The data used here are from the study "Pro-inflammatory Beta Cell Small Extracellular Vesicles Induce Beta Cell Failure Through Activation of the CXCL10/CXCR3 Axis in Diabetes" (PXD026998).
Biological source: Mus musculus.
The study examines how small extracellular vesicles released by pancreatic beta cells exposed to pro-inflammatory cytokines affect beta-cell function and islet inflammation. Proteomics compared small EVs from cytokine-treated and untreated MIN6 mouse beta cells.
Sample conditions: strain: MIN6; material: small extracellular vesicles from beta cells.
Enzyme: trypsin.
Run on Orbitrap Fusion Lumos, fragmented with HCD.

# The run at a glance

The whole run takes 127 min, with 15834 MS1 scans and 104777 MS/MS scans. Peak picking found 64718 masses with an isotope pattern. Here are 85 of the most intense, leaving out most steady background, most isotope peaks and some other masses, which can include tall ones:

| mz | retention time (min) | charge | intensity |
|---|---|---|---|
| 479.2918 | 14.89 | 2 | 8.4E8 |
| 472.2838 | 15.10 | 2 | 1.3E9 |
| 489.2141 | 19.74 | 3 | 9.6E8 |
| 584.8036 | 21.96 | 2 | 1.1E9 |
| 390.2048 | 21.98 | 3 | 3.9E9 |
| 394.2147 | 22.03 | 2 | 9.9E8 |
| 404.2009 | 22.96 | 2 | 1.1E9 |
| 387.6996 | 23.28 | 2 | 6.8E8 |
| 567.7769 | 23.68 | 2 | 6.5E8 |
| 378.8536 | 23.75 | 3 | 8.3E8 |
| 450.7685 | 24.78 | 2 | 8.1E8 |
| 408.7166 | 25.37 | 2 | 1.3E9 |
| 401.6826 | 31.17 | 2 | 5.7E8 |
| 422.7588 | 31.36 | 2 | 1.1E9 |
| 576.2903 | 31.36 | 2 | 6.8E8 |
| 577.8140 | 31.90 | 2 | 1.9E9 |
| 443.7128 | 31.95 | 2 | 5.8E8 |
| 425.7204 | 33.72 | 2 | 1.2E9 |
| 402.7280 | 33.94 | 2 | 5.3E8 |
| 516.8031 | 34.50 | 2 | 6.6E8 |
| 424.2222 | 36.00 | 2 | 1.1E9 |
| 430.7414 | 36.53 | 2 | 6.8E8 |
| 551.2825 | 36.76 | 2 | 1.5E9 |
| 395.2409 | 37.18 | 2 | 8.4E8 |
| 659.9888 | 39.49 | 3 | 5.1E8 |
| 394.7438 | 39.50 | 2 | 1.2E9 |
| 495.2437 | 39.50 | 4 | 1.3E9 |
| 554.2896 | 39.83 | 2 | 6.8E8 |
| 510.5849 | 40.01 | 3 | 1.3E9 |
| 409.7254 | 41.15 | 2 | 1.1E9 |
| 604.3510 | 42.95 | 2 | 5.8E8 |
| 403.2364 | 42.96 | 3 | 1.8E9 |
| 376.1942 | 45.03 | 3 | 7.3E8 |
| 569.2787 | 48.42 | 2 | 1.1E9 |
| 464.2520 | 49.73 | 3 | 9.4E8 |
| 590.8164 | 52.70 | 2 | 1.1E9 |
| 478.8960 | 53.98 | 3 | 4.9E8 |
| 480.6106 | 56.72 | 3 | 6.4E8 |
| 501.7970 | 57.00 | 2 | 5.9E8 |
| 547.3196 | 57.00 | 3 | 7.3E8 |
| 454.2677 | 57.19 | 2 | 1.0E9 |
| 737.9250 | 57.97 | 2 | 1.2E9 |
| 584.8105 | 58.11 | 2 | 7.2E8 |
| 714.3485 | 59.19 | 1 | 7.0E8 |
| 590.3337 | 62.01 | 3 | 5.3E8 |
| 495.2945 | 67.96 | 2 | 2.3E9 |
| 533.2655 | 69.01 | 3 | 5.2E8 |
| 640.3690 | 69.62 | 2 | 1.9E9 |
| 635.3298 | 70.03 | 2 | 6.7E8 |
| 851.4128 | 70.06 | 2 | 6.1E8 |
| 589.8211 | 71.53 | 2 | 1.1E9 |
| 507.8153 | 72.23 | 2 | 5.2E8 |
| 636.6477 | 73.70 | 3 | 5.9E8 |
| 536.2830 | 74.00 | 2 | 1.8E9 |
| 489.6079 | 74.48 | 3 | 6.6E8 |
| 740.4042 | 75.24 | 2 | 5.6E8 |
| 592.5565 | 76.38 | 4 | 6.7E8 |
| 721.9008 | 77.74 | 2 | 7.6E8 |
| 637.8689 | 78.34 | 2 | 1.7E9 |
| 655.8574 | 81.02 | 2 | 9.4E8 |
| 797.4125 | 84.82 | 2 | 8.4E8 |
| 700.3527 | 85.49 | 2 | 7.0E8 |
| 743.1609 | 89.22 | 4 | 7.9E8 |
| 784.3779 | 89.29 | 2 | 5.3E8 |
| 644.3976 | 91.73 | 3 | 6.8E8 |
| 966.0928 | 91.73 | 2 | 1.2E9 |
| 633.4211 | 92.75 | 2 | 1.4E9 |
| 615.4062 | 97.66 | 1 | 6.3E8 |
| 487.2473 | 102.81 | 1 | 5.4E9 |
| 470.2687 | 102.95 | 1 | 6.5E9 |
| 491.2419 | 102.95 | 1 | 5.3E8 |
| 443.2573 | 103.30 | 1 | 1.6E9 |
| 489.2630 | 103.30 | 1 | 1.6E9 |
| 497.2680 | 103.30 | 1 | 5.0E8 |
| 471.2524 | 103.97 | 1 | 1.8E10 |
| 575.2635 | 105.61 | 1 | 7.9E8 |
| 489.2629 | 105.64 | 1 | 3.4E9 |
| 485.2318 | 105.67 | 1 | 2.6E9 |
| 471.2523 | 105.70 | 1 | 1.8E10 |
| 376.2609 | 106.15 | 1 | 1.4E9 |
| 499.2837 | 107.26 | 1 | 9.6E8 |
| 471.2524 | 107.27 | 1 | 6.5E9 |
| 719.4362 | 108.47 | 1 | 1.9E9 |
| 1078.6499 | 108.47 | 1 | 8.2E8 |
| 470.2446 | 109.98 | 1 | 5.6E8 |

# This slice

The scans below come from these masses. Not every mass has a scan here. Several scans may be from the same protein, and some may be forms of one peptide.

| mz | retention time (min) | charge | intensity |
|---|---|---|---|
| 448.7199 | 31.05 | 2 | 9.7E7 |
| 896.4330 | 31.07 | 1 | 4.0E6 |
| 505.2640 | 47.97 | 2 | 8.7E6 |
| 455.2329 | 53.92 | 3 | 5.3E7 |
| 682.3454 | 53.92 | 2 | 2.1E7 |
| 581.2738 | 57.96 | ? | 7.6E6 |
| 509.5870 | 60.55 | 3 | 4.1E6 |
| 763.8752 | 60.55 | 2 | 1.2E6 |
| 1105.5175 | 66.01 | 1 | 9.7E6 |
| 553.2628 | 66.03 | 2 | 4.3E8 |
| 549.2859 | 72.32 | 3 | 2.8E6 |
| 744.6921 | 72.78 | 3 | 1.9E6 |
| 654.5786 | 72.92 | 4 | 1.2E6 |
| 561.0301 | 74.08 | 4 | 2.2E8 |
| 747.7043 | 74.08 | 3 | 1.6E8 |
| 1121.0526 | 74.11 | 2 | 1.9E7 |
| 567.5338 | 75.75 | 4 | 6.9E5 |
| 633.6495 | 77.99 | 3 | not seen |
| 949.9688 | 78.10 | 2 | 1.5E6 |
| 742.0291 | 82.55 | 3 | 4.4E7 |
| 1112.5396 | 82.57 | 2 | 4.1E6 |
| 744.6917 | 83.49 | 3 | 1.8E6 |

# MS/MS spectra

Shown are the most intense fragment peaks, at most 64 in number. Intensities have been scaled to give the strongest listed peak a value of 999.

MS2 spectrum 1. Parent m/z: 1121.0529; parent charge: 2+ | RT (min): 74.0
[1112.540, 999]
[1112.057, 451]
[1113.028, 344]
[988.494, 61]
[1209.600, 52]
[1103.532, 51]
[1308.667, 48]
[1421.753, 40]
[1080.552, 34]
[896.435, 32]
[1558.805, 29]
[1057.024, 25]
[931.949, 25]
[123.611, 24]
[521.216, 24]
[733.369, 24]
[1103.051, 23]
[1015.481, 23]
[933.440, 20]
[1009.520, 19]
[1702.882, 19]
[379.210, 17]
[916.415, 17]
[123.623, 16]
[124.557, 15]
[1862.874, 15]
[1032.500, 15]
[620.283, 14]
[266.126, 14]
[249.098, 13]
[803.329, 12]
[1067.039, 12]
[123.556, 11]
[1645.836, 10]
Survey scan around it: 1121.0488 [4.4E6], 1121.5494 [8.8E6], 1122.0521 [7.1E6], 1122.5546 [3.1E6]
Candidates:
1. QHLC[Carbamidomethyl]GSHLVEALYLVC[Carbamidomethyl]GER (99%)
Identified fragments: precursor-NH3^2 1112.540, precursor-H2O^2 1112.057, y17^2 988.494, y10 1209.600, y11 1308.667, y12 1421.753, y9 1080.552, y7 896.435, y13 1558.805, y18^2 1057.024, y16^2 931.949, y4 521.216, y6 733.369, b9-NH3 1015.481, b8 933.440, y8 1009.520, y15 1702.882, b3 379.210, b8-NH3 916.415, y16 1862.874, b9 1032.500, y5 620.283, b2 266.126, b2-NH3 249.098, b7-NH3 803.329, y14 1645.836

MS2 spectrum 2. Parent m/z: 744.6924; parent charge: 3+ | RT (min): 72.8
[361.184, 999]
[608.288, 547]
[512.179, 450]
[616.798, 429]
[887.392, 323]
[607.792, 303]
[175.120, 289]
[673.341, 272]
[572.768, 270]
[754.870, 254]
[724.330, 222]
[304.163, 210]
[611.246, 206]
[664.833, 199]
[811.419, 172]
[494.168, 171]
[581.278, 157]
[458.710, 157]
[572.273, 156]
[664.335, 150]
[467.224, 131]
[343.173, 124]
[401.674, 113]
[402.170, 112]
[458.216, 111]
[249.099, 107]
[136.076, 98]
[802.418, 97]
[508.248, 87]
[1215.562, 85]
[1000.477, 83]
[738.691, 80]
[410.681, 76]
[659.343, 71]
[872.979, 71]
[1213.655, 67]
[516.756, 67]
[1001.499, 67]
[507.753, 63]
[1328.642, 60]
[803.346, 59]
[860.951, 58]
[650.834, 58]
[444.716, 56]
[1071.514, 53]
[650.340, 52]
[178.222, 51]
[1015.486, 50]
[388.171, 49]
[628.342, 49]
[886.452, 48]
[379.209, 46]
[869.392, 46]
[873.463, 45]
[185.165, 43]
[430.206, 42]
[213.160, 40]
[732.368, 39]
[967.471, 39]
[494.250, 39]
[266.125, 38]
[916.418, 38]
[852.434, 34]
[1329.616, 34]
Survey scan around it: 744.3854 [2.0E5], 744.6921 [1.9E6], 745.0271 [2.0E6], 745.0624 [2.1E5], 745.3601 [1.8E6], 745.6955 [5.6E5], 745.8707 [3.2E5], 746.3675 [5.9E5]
Against scan 1, this peptide measures about 9.04 Da lighter. The peaks in common include scan 1's b2 and b3. Moved by the same mass: that scan's y4 to 512.179, y5 to 611.246, y6 to 724.330, y7 to 887.392, y8 to 1000.477.
Candidates:
1. QHLC[Carbamidomethyl]GSHLVEALYLVC[Trioxidation]GER (90%)
Identified fragments: y3 361.184, b11-NH3^2 608.288, y4 512.179, b11^2 616.798, y7 887.392, b11-H2O^2 607.792, y1 175.120, b12^2 673.341, b10-NH3^2 572.768, b13^2 754.870, y6 724.330, y2 304.163, y5 611.246, b12-NH3^2 664.833, b14^2 811.419, y4-H2O 494.168, b10^2 581.278, b8-NH3^2 458.710, b10-H2O^2 572.273, b12-H2O^2 664.335, b8^2 467.224, y3-H2O 343.173, b7-H2O^2 401.674, b7-NH3^2 402.170, b8-H2O^2 458.216, b2-NH3 249.099, imm Y 136.076, b14-H2O^2 802.418, b9-NH3^2 508.248, b11-NH3 1215.562, y8 1000.477, precursor-H2O^3 738.691, b7^2 410.681, b9^2 516.756, b9-H2O^2 507.753, b12-NH3 1328.642, b15^2 860.951, y9 1071.514, b9-NH3 1015.486, b3 379.209, y7-H2O 869.392, internal LV-CO 185.165, internal LV 213.160, b2 266.125, b8-NH3 916.418, b15-NH3^2 852.434

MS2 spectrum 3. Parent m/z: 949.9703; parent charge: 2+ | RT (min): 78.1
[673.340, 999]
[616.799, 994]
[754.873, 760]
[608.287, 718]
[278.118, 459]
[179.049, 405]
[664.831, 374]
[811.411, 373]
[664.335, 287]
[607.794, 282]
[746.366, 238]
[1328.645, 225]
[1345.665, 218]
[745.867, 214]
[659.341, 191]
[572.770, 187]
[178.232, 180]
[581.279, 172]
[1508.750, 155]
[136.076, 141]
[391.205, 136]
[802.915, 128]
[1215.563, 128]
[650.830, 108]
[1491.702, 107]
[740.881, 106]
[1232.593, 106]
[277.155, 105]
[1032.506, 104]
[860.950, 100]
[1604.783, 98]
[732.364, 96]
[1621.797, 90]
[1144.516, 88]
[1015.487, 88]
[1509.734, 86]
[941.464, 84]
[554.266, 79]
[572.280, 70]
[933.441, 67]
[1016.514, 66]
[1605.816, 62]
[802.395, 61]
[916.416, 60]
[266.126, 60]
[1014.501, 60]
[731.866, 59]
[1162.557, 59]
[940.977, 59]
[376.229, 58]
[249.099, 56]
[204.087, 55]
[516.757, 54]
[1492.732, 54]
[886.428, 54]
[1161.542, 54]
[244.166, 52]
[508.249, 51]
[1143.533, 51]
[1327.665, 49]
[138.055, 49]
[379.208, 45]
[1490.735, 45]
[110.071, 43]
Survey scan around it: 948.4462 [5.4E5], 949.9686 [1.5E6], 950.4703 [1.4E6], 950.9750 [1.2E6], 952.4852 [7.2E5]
Against scan 1, the neutral mass is about 342.17 Da lighter. Recurring here: scan 1's b2, b3, b8 and b9. Shifted by that mass: scan 1's y4 to 179.049 (y1 here), y5 to 278.118 (y2 here), y6 to 391.205 (y3 here), y7 to 554.266 (y4 here).
Candidates:
1. QHLC[Carbamidomethyl]GSHLVEALYLVC[Carbamidomethyl] (99%)
Identified fragments: b12^2 673.340, b11^2 616.799, b13^2 754.873, b11-NH3^2 608.287, y2 278.118, y1 179.049, b12-NH3^2 664.831, b14^2 811.411, b12-H2O^2 664.335, b11-H2O^2 607.794, b13-NH3^2 746.366, b12-NH3 1328.645, b12 1345.665, b13-H2O^2 745.867, b10-NH3^2 572.770, b10^2 581.279, b13 1508.750, imm Y 136.076, y3 391.205, b11-NH3 1215.563, b13-NH3 1491.702, b11 1232.593, internal LY 277.155, b9 1032.506, b15^2 860.950, b14-NH3 1604.783, b10-NH3 1144.516, b9-NH3 1015.487, precursor-NH3^2 941.464, y4 554.266, b10-H2O^2 572.280, b8 933.441, b8-NH3 916.416, b2 266.126, b9-H2O 1014.501, precursor-H2O^2 940.977, b2-NH3 249.099, b9^2 516.757, b10 1161.542, b9-NH3^2 508.249, b10-H2O 1143.533, b12-H2O 1327.665, b3 379.208, b13-H2O 1490.735, imm H 110.071

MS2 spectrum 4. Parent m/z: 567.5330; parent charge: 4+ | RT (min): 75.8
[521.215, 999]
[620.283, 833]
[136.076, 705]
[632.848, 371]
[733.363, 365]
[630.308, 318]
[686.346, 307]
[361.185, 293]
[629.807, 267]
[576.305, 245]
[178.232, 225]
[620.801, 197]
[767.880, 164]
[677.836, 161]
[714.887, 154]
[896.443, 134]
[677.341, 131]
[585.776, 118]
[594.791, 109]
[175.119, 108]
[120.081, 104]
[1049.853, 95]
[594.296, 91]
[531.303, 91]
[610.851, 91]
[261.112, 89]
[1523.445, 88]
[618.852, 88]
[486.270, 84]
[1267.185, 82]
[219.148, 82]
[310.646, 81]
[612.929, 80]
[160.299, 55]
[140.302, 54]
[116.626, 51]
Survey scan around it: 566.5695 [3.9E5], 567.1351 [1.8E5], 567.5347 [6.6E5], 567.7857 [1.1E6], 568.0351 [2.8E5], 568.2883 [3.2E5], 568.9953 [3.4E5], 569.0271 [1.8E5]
Candidates:
1. [Delta:H(2)C(2)]-QHLC[Carbamidomethyl]GSHLVEALYLVC[Carbamidomethyl]GER (35%)
Identified fragments: y4 521.215, y5 620.283, imm Y 136.076, y6 733.363, b11^2 13C 630.308, b12^2 686.346, y3 361.185, b11^2 629.807, b11-H2O^2 620.801, b13^2 767.880, b12-NH3^2 677.836, y7 896.443, b12-H2O^2 677.341, b10-NH3^2 585.776, y1 175.119, b10^2 594.296, y4^2 261.112, y5^2 310.646

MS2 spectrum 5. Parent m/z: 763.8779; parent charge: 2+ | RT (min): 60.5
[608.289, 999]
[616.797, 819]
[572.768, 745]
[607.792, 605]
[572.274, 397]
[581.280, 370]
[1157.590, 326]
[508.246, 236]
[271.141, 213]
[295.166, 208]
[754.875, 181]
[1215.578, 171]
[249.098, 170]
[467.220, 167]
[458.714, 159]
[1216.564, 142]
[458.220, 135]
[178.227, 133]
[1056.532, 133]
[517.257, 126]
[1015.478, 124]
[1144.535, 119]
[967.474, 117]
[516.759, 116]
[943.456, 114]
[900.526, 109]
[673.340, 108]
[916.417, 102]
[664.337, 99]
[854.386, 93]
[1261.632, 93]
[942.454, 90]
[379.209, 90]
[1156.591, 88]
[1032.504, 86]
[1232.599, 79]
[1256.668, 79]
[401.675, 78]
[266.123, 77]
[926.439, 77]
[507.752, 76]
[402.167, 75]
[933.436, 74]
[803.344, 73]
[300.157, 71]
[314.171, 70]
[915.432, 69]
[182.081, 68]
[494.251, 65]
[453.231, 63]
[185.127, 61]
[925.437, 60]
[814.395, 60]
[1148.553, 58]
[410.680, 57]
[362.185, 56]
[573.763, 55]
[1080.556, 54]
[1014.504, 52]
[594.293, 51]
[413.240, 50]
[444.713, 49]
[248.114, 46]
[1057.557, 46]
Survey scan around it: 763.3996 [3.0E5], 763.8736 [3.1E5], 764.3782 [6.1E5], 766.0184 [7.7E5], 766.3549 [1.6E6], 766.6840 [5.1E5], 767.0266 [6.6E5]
Against scan 3, the neutral mass is about 372.18 Da lighter. The peaks in common include that scan's b3, b8, b9, b9^2, b10^2, b11, b11^2 and b12^2. Moved by the same mass: scan 3's y4 to 182.081 (y1 here).
Candidates:
1. QHLC[Carbamidomethyl]GSHLVEALY (99%)
Identified fragments: b11-NH3^2 608.289, b11^2 616.797, b10-NH3^2 572.768, b11-H2O^2 607.792, b10-H2O^2 572.274, b10^2 581.280, b9-NH3^2 508.246, y2 295.166, precursor-H2O^2 754.875, b11-NH3 1215.578, b2-NH3 249.098, b8^2 467.220, b8-NH3^2 458.714, b8-H2O^2 458.220, b9^2 13C 517.257, b9-NH3 1015.478, b10-NH3 1144.535, b9^2 516.759, b12^2 673.340, b8-NH3 916.417, b12-H2O^2 664.337, y11 1261.632, b3 379.209, b9 1032.504, b11 1232.599, b7-H2O^2 401.675, b2 266.123, b9-H2O^2 507.752, b7-NH3^2 402.167, b8 933.436, internal VEA 300.157, internal EAL 314.171, b8-H2O 915.432, y1 182.081, internal AL 185.127, y10 1148.553, b7^2 410.680, b3-NH3 362.185, b9-H2O 1014.504, internal LVEA 413.240, b2-H2O 248.114

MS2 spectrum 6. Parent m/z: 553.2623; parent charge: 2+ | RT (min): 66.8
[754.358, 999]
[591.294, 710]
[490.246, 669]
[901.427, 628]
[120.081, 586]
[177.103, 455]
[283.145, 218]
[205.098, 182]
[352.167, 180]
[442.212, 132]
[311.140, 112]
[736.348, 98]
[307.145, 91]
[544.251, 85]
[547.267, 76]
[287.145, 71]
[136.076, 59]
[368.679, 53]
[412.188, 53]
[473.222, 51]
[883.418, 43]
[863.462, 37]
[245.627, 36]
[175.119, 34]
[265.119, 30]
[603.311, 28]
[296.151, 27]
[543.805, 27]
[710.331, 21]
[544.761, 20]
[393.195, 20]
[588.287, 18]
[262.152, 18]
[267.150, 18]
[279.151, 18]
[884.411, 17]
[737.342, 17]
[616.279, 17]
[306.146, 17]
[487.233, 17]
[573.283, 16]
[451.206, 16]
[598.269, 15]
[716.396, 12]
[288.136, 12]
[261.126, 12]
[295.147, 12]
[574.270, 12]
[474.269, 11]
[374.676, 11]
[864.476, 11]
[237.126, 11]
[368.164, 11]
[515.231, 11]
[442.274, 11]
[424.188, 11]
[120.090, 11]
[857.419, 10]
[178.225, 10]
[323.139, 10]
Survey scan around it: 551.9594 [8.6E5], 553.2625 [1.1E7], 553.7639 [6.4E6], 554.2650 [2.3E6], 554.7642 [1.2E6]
Candidates:
1. GFFYTPMSR (99%)
Identified fragments: y6 754.358, y5 591.294, y4 490.246, y7 901.427, imm F 120.081, a2 177.103, internal FY-CO 283.145, b2 205.098, b3 352.167, y7-H2O^2 442.212, internal FY 311.140, y6-H2O 736.348, y5-H2O^2 287.145, imm Y 136.076, y6-H2O^2 368.679, internal FYT 412.188, y4-NH3 473.222, y7-H2O 883.418, y4^2 245.627, y1 175.119, internal YT 265.119, y5^2 296.151, y3 393.195, a5 588.287, y2 262.152, internal FF-CO 267.150, b5 616.279, a4 487.233, y5-H2O 573.283, b5-H2O 598.269, internal FF 295.147, y5-NH3 574.270, internal YT-CO 237.126, b4 515.231

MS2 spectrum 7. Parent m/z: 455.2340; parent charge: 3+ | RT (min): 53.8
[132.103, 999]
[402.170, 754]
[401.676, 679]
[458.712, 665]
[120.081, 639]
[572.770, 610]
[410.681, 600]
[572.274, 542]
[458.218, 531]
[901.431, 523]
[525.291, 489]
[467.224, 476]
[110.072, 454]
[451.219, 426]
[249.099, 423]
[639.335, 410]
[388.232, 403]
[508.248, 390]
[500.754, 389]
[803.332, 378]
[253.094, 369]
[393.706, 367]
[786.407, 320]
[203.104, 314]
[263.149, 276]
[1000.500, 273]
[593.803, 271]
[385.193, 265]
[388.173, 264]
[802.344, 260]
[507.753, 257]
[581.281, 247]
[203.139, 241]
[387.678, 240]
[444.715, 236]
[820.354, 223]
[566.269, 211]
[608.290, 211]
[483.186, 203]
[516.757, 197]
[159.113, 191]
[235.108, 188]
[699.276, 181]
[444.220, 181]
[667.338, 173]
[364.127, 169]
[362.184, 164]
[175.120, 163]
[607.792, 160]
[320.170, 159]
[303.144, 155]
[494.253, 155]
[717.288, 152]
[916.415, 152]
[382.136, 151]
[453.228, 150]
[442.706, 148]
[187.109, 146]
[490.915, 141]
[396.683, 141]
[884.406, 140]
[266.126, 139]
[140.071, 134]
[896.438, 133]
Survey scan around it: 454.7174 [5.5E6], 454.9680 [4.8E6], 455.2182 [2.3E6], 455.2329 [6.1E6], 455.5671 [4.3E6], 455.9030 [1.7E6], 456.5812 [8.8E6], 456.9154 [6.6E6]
Relative to scan 5, this peptide measures about 163.06 Da lighter. Recurring here: that scan's b2, b7^2, b8^2, b9^2 and b10^2. Shifted by that mass: scan 5's y2 to 132.103 (y1 here).
Candidates:
1. QHLC[Carbamidomethyl]GSHLVEAL (99%)
Identified fragments: y1 132.103, b7-NH3^2 402.170, b7-H2O^2 401.676, b8-NH3^2 458.712, b10-NH3^2 572.770, b7^2 410.681, b10-H2O^2 572.274, b8-H2O^2 458.218, b8^2 467.224, imm H 110.072, b2-NH3 249.099, b9-NH3^2 508.248, b7-NH3 803.332, b7-H2O 802.344, b9-H2O^2 507.753, b10^2 581.281, y2 203.139, b7 820.354, b11-NH3^2 608.290, b9^2 516.757, b3-NH3 362.184, b11-H2O^2 607.792, b8-NH3 916.415, b2 266.126

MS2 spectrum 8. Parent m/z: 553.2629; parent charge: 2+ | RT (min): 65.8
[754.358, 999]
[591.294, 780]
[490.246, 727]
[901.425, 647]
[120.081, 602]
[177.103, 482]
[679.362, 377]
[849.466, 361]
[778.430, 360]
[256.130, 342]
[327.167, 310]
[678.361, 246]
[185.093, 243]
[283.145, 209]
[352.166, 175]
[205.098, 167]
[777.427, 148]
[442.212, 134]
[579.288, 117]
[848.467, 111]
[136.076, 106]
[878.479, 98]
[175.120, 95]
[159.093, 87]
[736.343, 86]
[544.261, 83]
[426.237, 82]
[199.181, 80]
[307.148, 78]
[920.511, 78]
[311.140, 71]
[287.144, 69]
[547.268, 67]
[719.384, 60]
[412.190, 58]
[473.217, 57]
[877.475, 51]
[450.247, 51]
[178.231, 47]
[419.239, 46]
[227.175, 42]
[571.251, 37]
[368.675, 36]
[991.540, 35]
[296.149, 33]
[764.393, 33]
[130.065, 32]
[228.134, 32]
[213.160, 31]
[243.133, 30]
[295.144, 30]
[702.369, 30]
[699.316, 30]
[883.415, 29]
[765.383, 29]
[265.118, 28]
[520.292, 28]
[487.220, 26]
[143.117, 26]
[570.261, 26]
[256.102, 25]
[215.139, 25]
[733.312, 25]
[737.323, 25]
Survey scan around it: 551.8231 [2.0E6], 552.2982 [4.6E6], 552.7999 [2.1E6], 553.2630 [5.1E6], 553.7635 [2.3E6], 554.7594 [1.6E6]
Same precursor as scan 6. The peaks in common include scan 6's b2, b3, y1, y4, y5, y5^2, y6 and y7.
Candidates:
1. GFFYTPMSR (99%)
Identified fragments: y6 754.358, y5 591.294, y4 490.246, y7 901.425, imm F 120.081, a2 177.103, internal FY-CO 283.145, b3 352.166, b2 205.098, y7-H2O^2 442.212, imm Y 136.076, y1 175.120, y6-H2O 736.343, precursor-H2O^2 544.261, internal FY 311.140, y5-H2O^2 287.144, internal FYT 412.190, y4-NH3 473.217, y6-H2O^2 368.675, y5^2 296.149, internal FF 295.144, y7-H2O 883.415, internal YT 265.118

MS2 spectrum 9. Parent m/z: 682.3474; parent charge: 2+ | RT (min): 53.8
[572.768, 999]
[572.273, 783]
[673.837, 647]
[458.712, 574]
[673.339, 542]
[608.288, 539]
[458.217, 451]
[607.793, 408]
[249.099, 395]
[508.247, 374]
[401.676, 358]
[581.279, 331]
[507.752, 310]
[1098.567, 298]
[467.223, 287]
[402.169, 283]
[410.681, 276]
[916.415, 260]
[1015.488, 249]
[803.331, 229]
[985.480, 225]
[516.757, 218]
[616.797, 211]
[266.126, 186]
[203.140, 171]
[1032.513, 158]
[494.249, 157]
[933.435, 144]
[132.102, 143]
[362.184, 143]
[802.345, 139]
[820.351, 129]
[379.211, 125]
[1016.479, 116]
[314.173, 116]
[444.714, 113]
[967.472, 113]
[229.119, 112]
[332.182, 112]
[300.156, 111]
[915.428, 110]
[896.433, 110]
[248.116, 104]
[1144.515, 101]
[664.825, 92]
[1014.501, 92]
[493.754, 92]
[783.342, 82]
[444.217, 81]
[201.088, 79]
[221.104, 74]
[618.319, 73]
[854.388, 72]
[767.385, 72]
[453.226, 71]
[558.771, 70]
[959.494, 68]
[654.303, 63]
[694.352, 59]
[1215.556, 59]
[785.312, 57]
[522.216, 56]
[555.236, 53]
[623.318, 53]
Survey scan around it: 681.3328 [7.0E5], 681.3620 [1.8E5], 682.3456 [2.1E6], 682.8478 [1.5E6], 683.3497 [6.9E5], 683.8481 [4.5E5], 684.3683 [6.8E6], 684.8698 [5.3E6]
The same neutral mass as scan 7, at another charge and at about the same time. Shared peaks include that scan's b2, b7, b7^2, b8^2, b9^2, b10^2, y1 and y2.
Candidates:
1. QHLC[Carbamidomethyl]GSHLVEAL (99%)
Identified fragments: b10-NH3^2 572.768, b10-H2O^2 572.273, precursor-NH3^2 673.837, b8-NH3^2 458.712, precursor-H2O^2 673.339, b11-NH3^2 608.288, b8-H2O^2 458.217, b11-H2O^2 607.793, b2-NH3 249.099, b9-NH3^2 508.247, b7-H2O^2 401.676, b10^2 581.279, b9-H2O^2 507.752, y10 1098.567, b8^2 467.223, b7-NH3^2 402.169, b7^2 410.681, b8-NH3 916.415, b9-NH3 1015.488, b7-NH3 803.331, y9 985.480, b9^2 516.757, b11^2 616.797, b2 266.126, y2 203.140, b9 1032.513, b8 933.435, y1 132.102, b3-NH3 362.184, b7-H2O 802.345, b7 820.351, b3 379.211, y3-H2O 314.173, y9-H2O 967.472, internal VE 229.119, y3 332.182, internal VEA 300.156, b8-H2O 915.428, b2-H2O 248.116, b10-NH3 1144.515, b9-H2O 1014.501, internal EA 201.088, y11^2 618.319, b11-NH3 1215.556, b4-NH3 522.216

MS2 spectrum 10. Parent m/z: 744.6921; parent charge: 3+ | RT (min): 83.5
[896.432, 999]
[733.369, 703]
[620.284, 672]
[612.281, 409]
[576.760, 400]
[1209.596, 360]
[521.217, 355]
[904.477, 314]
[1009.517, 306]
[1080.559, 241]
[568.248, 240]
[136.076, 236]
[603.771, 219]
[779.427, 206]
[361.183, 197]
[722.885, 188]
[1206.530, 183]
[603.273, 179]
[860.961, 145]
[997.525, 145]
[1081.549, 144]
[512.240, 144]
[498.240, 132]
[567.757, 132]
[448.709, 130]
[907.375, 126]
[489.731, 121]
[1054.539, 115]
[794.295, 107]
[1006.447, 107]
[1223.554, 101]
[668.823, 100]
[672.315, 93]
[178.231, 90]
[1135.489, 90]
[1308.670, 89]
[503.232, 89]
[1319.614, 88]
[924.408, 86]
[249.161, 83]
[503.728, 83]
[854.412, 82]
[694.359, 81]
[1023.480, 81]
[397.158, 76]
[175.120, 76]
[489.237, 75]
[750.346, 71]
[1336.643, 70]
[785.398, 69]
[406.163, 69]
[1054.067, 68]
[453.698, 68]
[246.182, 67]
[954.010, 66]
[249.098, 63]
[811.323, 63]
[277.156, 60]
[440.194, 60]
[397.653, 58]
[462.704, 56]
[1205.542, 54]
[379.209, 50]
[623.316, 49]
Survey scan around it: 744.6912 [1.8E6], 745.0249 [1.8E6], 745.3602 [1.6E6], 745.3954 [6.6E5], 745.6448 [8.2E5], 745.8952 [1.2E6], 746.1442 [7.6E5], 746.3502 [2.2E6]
The same precursor as scan 2, but 11 min later. A modification may sit on another residue here, which would move the fragments between the two sites. Shared peaks include scan 2's b3, y1 and y3.
Candidates:
1. QHLC[Trioxidation]GSHLVEALYLVC[Carbamidomethyl]GER (85%)
Identified fragments: y7 896.432, y6 733.369, y5 620.284, b11^2 612.281, b10^2 576.760, y10 1209.596, y4 521.217, y8 1009.517, y9 1080.559, b10-NH3^2 568.248, imm Y 136.076, b11-NH3^2 603.771, y3 361.183, b11-NH3 1206.530, b11-H2O^2 603.273, b9^2 512.240, b10-H2O^2 567.757, b8-NH3 907.375, b7-NH3 794.295, b9-NH3 1006.447, b11 1223.554, b12^2 668.823, b10-NH3 1135.489, y11 1308.670, b9-H2O^2 503.232, b12-NH3 1319.614, b8 924.408, internal LY-CO 249.161, b9-NH3^2 503.728, b9 1023.480, b7-H2O^2 397.158, y1 175.120, b13^2 750.346, b12 1336.643, b7^2 406.163, b8-H2O^2 453.698, b2-NH3 249.098, b7 811.323, internal LY 277.156, b7-NH3^2 397.653, b8^2 462.704, b11-H2O 1205.542, b3 379.209

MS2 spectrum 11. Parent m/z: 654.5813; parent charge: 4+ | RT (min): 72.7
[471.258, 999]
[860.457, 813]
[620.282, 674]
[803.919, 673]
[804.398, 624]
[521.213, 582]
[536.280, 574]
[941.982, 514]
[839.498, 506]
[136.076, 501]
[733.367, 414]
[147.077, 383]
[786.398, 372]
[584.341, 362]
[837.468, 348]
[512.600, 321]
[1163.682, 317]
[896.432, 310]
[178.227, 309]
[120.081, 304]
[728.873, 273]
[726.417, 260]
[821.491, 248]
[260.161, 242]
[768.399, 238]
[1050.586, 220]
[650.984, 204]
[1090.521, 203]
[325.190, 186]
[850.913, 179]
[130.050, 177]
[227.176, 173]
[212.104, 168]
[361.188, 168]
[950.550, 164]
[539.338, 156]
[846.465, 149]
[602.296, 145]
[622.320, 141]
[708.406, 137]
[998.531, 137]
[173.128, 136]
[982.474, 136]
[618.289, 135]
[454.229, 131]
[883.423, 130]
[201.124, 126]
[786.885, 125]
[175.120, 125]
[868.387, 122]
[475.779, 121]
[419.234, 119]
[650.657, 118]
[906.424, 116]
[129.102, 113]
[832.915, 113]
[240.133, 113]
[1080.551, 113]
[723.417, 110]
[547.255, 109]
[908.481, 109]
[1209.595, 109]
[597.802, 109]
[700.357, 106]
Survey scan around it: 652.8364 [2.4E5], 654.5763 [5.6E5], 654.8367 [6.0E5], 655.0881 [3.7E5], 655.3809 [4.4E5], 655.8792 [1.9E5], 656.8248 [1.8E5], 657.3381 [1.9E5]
Against scan 1, this peptide measures about 374.20 Da heavier. Recurring here: that scan's y4, y5, y6, y7, y9 and y10.
Candidates:
1. FVKQHLC[Carbamidomethyl]GSHLVEALYLVC[Carbamidomethyl]GER (90%)
Identified fragments: b15^2 860.457, y5 620.282, b14^2 803.919, y4 521.213, b14^3 536.280, b16^2 941.982, imm Y 136.076, y6 733.367, b13^3 512.600, y7 896.432, imm F 120.081, b13^2 768.399, y3 361.188, b17^2 998.531, y1 175.120, y9 1080.551, y10 1209.595, b10^2 597.802

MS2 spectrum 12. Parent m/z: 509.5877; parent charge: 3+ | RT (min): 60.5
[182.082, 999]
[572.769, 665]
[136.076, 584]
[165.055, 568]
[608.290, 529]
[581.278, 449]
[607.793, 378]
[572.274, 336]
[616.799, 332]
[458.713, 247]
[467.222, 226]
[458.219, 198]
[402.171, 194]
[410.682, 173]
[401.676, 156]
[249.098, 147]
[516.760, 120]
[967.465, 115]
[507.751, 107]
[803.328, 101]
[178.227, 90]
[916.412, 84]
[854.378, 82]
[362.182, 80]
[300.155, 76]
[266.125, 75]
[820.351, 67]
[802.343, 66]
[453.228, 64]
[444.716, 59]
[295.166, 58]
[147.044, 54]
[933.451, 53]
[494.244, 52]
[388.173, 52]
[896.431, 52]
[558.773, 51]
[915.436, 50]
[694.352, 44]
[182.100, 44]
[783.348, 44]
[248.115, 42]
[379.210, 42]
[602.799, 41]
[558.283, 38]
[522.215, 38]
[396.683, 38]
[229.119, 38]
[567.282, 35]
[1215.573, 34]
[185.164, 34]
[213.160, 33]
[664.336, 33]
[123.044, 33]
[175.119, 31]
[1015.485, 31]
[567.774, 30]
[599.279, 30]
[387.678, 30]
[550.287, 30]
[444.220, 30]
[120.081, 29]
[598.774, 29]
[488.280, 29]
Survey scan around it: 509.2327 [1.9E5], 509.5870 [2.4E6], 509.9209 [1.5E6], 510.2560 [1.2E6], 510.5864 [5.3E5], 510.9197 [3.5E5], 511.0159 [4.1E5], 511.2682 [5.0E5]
Same neutral mass as scan 5, in a different charge state and at about the same time. The peaks in common include that scan's b7^2, b8, b8^2, b9^2, b10^2, b11^2, y1 and y2.
Candidates:
1. QHLC[Carbamidomethyl]GSHLVEALY (99%)
Identified fragments: y1 182.082, b10-NH3^2 572.769, imm Y 136.076, b11-NH3^2 608.290, b10^2 581.278, b11-H2O^2 607.793, b10-H2O^2 572.274, b11^2 616.799, b8-NH3^2 458.713, b8^2 467.222, b8-H2O^2 458.219, b7-NH3^2 402.171, b7^2 410.682, b7-H2O^2 401.676, b2-NH3 249.098, b9^2 516.760, b9-H2O^2 507.751, b7-NH3 803.328, b8-NH3 916.412, b3-NH3 362.182, internal VEA 300.155, b2 266.125, b7 820.351, b7-H2O 802.343, y2 295.166, b8 933.451, b8-H2O 915.436, b2-H2O 248.115, b3 379.210, b4-NH3 522.215, internal VE 229.119, b11-NH3 1215.573, internal LV-CO 185.164, internal LV 213.160, b12-H2O^2 664.336, b9-NH3 1015.485

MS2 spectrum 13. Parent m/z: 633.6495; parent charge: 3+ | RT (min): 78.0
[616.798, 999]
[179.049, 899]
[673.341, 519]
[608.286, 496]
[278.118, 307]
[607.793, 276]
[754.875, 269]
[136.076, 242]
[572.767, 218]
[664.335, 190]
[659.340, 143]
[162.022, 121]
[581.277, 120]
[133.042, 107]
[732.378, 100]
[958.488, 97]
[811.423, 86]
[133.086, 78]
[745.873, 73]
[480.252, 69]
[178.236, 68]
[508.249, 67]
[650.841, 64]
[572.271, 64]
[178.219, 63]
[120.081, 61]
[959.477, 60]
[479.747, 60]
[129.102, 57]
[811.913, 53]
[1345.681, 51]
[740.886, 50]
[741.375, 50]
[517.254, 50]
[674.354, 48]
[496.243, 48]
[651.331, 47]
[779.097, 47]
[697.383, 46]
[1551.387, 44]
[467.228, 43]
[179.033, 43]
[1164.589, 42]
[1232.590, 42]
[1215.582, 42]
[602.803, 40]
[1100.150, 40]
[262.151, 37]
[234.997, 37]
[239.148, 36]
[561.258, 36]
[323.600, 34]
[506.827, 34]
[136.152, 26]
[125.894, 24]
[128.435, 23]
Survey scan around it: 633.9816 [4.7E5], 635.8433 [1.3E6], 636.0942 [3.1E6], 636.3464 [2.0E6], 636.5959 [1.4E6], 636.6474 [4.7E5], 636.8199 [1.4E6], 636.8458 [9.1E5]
Same neutral mass as scan 3, in a different charge state and at about the same time. The peaks in common include that scan's b11, b11^2, b12, b12^2, b13^2, b14^2, y1 and y2.
Candidates:
1. QHLC[Carbamidomethyl]GSHLVEALYLVC[Carbamidomethyl] (90%)
Identified fragments: b11^2 616.798, y1 179.049, b12^2 673.341, b11-NH3^2 608.286, y2 278.118, b11-H2O^2 607.793, b13^2 754.875, imm Y 136.076, b10-NH3^2 572.767, b12-H2O^2 664.335, b10^2 581.277, imm C(cam) 133.042, b14^2 811.423, b13-H2O^2 745.873, b9-NH3^2 508.249, b10-H2O^2 572.271, b12 1345.681, b8^2 467.228, b11 1232.590

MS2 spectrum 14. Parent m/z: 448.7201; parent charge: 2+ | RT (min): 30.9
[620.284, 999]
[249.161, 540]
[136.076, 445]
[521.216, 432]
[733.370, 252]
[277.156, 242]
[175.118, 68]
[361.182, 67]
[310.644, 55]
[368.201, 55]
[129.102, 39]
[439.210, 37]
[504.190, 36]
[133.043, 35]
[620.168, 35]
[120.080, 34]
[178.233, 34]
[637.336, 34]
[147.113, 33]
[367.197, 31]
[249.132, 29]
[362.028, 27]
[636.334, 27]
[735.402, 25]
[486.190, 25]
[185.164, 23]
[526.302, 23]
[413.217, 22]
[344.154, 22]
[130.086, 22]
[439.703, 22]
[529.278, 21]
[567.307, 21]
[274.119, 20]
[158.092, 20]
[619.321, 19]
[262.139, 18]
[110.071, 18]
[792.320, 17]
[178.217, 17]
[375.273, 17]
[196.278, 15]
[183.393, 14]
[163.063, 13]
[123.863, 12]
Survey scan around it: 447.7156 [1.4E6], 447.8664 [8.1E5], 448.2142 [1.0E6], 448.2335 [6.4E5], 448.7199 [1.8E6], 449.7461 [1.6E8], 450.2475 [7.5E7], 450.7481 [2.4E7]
Against scan 1, this peptide measures about 1344.67 Da lighter. The peaks in common include scan 1's y4, y5 and y6.
Candidates:
1. YLVC[Carbamidomethyl]GER (99%)
Identified fragments: y5 620.284, a2 249.161, imm Y 136.076, y4 521.216, y6 733.370, b2 277.156, y1 175.118, y3 361.182, y5^2 310.644, y4-NH3 504.190, imm C(cam) 133.043, y3-NH3 344.154, y1-NH3 158.092

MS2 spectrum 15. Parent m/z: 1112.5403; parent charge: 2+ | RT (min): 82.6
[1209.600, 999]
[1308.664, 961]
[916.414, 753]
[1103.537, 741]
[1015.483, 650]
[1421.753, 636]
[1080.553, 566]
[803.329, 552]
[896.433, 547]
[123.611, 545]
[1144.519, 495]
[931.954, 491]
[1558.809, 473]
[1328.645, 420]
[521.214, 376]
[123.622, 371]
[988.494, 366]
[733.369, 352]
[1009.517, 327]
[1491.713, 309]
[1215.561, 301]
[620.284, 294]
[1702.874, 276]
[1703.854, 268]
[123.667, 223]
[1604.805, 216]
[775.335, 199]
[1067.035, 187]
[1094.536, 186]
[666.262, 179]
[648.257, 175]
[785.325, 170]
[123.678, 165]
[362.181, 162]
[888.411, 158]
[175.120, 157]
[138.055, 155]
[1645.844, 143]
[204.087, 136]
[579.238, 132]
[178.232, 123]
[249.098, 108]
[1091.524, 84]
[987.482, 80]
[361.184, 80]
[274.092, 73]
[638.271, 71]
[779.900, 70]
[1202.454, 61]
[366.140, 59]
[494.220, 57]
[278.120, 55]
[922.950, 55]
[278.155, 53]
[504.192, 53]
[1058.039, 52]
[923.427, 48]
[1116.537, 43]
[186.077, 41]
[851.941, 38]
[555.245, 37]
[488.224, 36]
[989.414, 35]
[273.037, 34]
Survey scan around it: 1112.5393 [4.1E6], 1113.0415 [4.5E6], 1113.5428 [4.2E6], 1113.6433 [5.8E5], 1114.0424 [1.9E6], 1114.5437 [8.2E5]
Relative to scan 1, this peptide measures about 17.03 Da lighter. Recurring here: that scan's y10, y11, y12, y13, y14, y15, y16^2 and y17^2. Shifted by that mass: scan 1's b2 to 249.098, b3 to 362.181, b8 to 916.414, b9 to 1015.483.
Candidates:
1. [Gln->pyro-Glu]-QHLC[Carbamidomethyl]GSHLVEALYLVC[Carbamidomethyl]GER (99%)
Identified fragments: y10 1209.600, y11 1308.664, b8 916.414, precursor-H2O^2 1103.537, b9 1015.483, y12 1421.753, y9 1080.553, b7 803.329, y7 896.433, b10 1144.519, y16^2 931.954, y13 1558.809, b12 1328.645, y4 521.214, y17^2 988.494, y6 733.369, y8 1009.517, b13 1491.713, b11 1215.561, y5 620.284, y15 1702.874, b15 1703.854, b14 1604.805, a7 775.335, b6 666.262, b6-H2O 648.257, b7-H2O 785.325, b3 362.181, y1 175.120, y14 1645.844, b5 579.238, b2 249.098, a9 987.482, y3 361.184, a6 638.271, y16-H2O^2 922.950, y4-NH3 504.192, a10 1116.537, y15^2 851.941

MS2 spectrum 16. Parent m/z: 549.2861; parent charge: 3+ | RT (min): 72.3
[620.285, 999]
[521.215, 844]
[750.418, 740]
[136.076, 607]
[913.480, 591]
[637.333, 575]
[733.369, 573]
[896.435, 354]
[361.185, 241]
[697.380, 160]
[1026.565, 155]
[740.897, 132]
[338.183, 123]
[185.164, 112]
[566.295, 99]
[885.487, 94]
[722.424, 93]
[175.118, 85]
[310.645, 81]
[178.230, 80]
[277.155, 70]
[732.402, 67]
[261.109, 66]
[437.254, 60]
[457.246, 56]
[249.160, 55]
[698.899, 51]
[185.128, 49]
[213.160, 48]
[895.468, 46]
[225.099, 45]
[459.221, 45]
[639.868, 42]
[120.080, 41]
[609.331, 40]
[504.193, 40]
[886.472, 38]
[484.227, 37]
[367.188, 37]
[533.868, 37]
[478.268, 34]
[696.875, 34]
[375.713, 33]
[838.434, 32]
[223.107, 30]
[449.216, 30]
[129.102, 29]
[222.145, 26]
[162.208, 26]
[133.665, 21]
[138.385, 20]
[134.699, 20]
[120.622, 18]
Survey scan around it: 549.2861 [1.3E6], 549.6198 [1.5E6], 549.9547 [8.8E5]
Against scan 1, this peptide measures about 595.25 Da lighter. The peaks in common include scan 1's y4, y5, y6 and y7. Moved by the same mass: that scan's b8 to 338.183 (b3 here), b9 to 437.254 (b4 here).
Candidates:
1. SHLVEALYLVC[Carbamidomethyl]GER (99%)
Identified fragments: y5 620.285, y4 521.215, b7 750.418, imm Y 136.076, b8 913.480, b6 637.333, y6 733.369, y7 896.435, y3 361.185, b9 1026.565, b3 338.183, internal LV-CO 185.164, b5 566.295, a8 885.487, a7 722.424, y1 175.118, y5^2 310.645, internal LY 277.155, b7-H2O 732.402, y4^2 261.109, b4 437.254, b8^2 457.246, internal LY-CO 249.160, internal AL 185.128, internal LV 213.160, b8-H2O 895.468, b2 225.099, y4-NH3 504.193, y6^2 367.188, b7^2 375.713

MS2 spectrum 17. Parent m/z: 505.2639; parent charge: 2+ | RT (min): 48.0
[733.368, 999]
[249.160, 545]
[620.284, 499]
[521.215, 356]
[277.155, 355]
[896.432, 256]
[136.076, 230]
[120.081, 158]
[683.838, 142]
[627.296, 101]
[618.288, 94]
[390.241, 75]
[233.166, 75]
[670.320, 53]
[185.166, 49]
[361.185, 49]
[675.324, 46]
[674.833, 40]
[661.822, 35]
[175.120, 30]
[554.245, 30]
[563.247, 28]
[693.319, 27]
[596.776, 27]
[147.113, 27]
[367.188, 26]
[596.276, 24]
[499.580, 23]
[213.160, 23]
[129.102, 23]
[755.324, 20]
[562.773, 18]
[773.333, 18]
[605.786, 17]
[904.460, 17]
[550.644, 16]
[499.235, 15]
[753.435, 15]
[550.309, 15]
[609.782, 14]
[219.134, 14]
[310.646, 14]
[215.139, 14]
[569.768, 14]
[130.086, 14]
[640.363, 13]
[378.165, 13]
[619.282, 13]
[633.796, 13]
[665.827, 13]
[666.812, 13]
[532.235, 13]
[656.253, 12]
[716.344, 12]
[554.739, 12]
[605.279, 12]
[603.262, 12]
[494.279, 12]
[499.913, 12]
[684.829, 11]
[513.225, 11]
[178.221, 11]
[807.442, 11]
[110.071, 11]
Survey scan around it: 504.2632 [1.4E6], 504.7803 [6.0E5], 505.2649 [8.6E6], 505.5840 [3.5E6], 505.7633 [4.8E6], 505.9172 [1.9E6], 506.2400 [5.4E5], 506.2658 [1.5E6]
Against scan 14, the neutral mass is about 113.09 Da heavier. Shared peaks include that scan's y1, y3, y4, y5, y5^2 and y6. Shifted by that mass: that scan's b2 to 390.241 (b3 here).
Candidates:
1. LYLVC[Carbamidomethyl]GER (99%)
Identified fragments: y6 733.368, a2 249.160, y5 620.284, y4 521.215, b2 277.155, y7 896.432, imm Y 136.076, b3 390.241, internal LV-CO 185.166, y3 361.185, y1 175.120, y6^2 367.188, internal LV 213.160, y5^2 310.646, y6-NH3 716.344, y5-NH3 603.262

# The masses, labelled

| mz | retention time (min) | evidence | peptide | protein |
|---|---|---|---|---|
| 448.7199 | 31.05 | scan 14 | YLVC[Carbamidomethyl]GER | Ins2 (or a close relative) |
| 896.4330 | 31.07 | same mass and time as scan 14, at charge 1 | YLVC[Carbamidomethyl]GER | Ins2 (or a close relative) |
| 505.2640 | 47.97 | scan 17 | LYLVC[Carbamidomethyl]GER | Ins2 (or a close relative) |
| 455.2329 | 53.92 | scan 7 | QHLC[Carbamidomethyl]GSHLVEAL | Ins2 |
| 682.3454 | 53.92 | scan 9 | QHLC[Carbamidomethyl]GSHLVEAL | Ins2 |
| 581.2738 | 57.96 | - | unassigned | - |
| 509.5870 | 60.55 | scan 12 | QHLC[Carbamidomethyl]GSHLVEALY | Ins2 |
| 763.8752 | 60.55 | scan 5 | QHLC[Carbamidomethyl]GSHLVEALY | Ins2 |
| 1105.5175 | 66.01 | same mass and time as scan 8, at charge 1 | GFFYTPMSR | Ins2 |
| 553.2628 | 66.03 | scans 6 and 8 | GFFYTPMSR | Ins2 |
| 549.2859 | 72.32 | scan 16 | SHLVEALYLVC[Carbamidomethyl]GER | Ins2 |
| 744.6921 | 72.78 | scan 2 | QHLC[Carbamidomethyl]GSHLVEALYLVC[Trioxidation]GER | Ins2 |
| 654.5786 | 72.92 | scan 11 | FVKQHLC[Carbamidomethyl]GSHLVEALYLVC[Carbamidomethyl]GER | Ins2 |
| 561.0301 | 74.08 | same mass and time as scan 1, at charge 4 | QHLC[Carbamidomethyl]GSHLVEALYLVC[Carbamidomethyl]GER | Ins2 |
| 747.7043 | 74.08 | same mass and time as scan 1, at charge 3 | QHLC[Carbamidomethyl]GSHLVEALYLVC[Carbamidomethyl]GER | Ins2 |
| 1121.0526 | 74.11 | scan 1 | QHLC[Carbamidomethyl]GSHLVEALYLVC[Carbamidomethyl]GER | Ins2 |
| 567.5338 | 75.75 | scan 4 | [Delta:H(2)C(2)]-QHLC[Carbamidomethyl]GSHLVEALYLVC[Carbamidomethyl]GER (only a guess) | Ins2, if the peptide is right |
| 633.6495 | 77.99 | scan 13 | QHLC[Carbamidomethyl]GSHLVEALYLVC[Carbamidomethyl] | Ins2 |
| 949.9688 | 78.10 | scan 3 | QHLC[Carbamidomethyl]GSHLVEALYLVC[Carbamidomethyl] | Ins2 |
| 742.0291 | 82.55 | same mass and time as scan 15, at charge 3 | [Gln->pyro-Glu]-QHLC[Carbamidomethyl]GSHLVEALYLVC[Carbamidomethyl]GER | Ins2 |
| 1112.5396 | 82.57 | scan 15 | [Gln->pyro-Glu]-QHLC[Carbamidomethyl]GSHLVEALYLVC[Carbamidomethyl]GER | Ins2 |
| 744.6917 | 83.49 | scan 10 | QHLC[Trioxidation]GSHLVEALYLVC[Carbamidomethyl]GER | Ins2 |

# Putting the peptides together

- Scans 1, 2, 3, 5, 6, 7, 8, 9, 10, 11, 12, 13, 14, 15, 16 and 17: 9 peptides of Insulin-2 (Ins2, P01326). These scans cover residues 25-55 of its 110 residues. 2 of the peptides could also come from a close relative. Scan 4 may belong here too.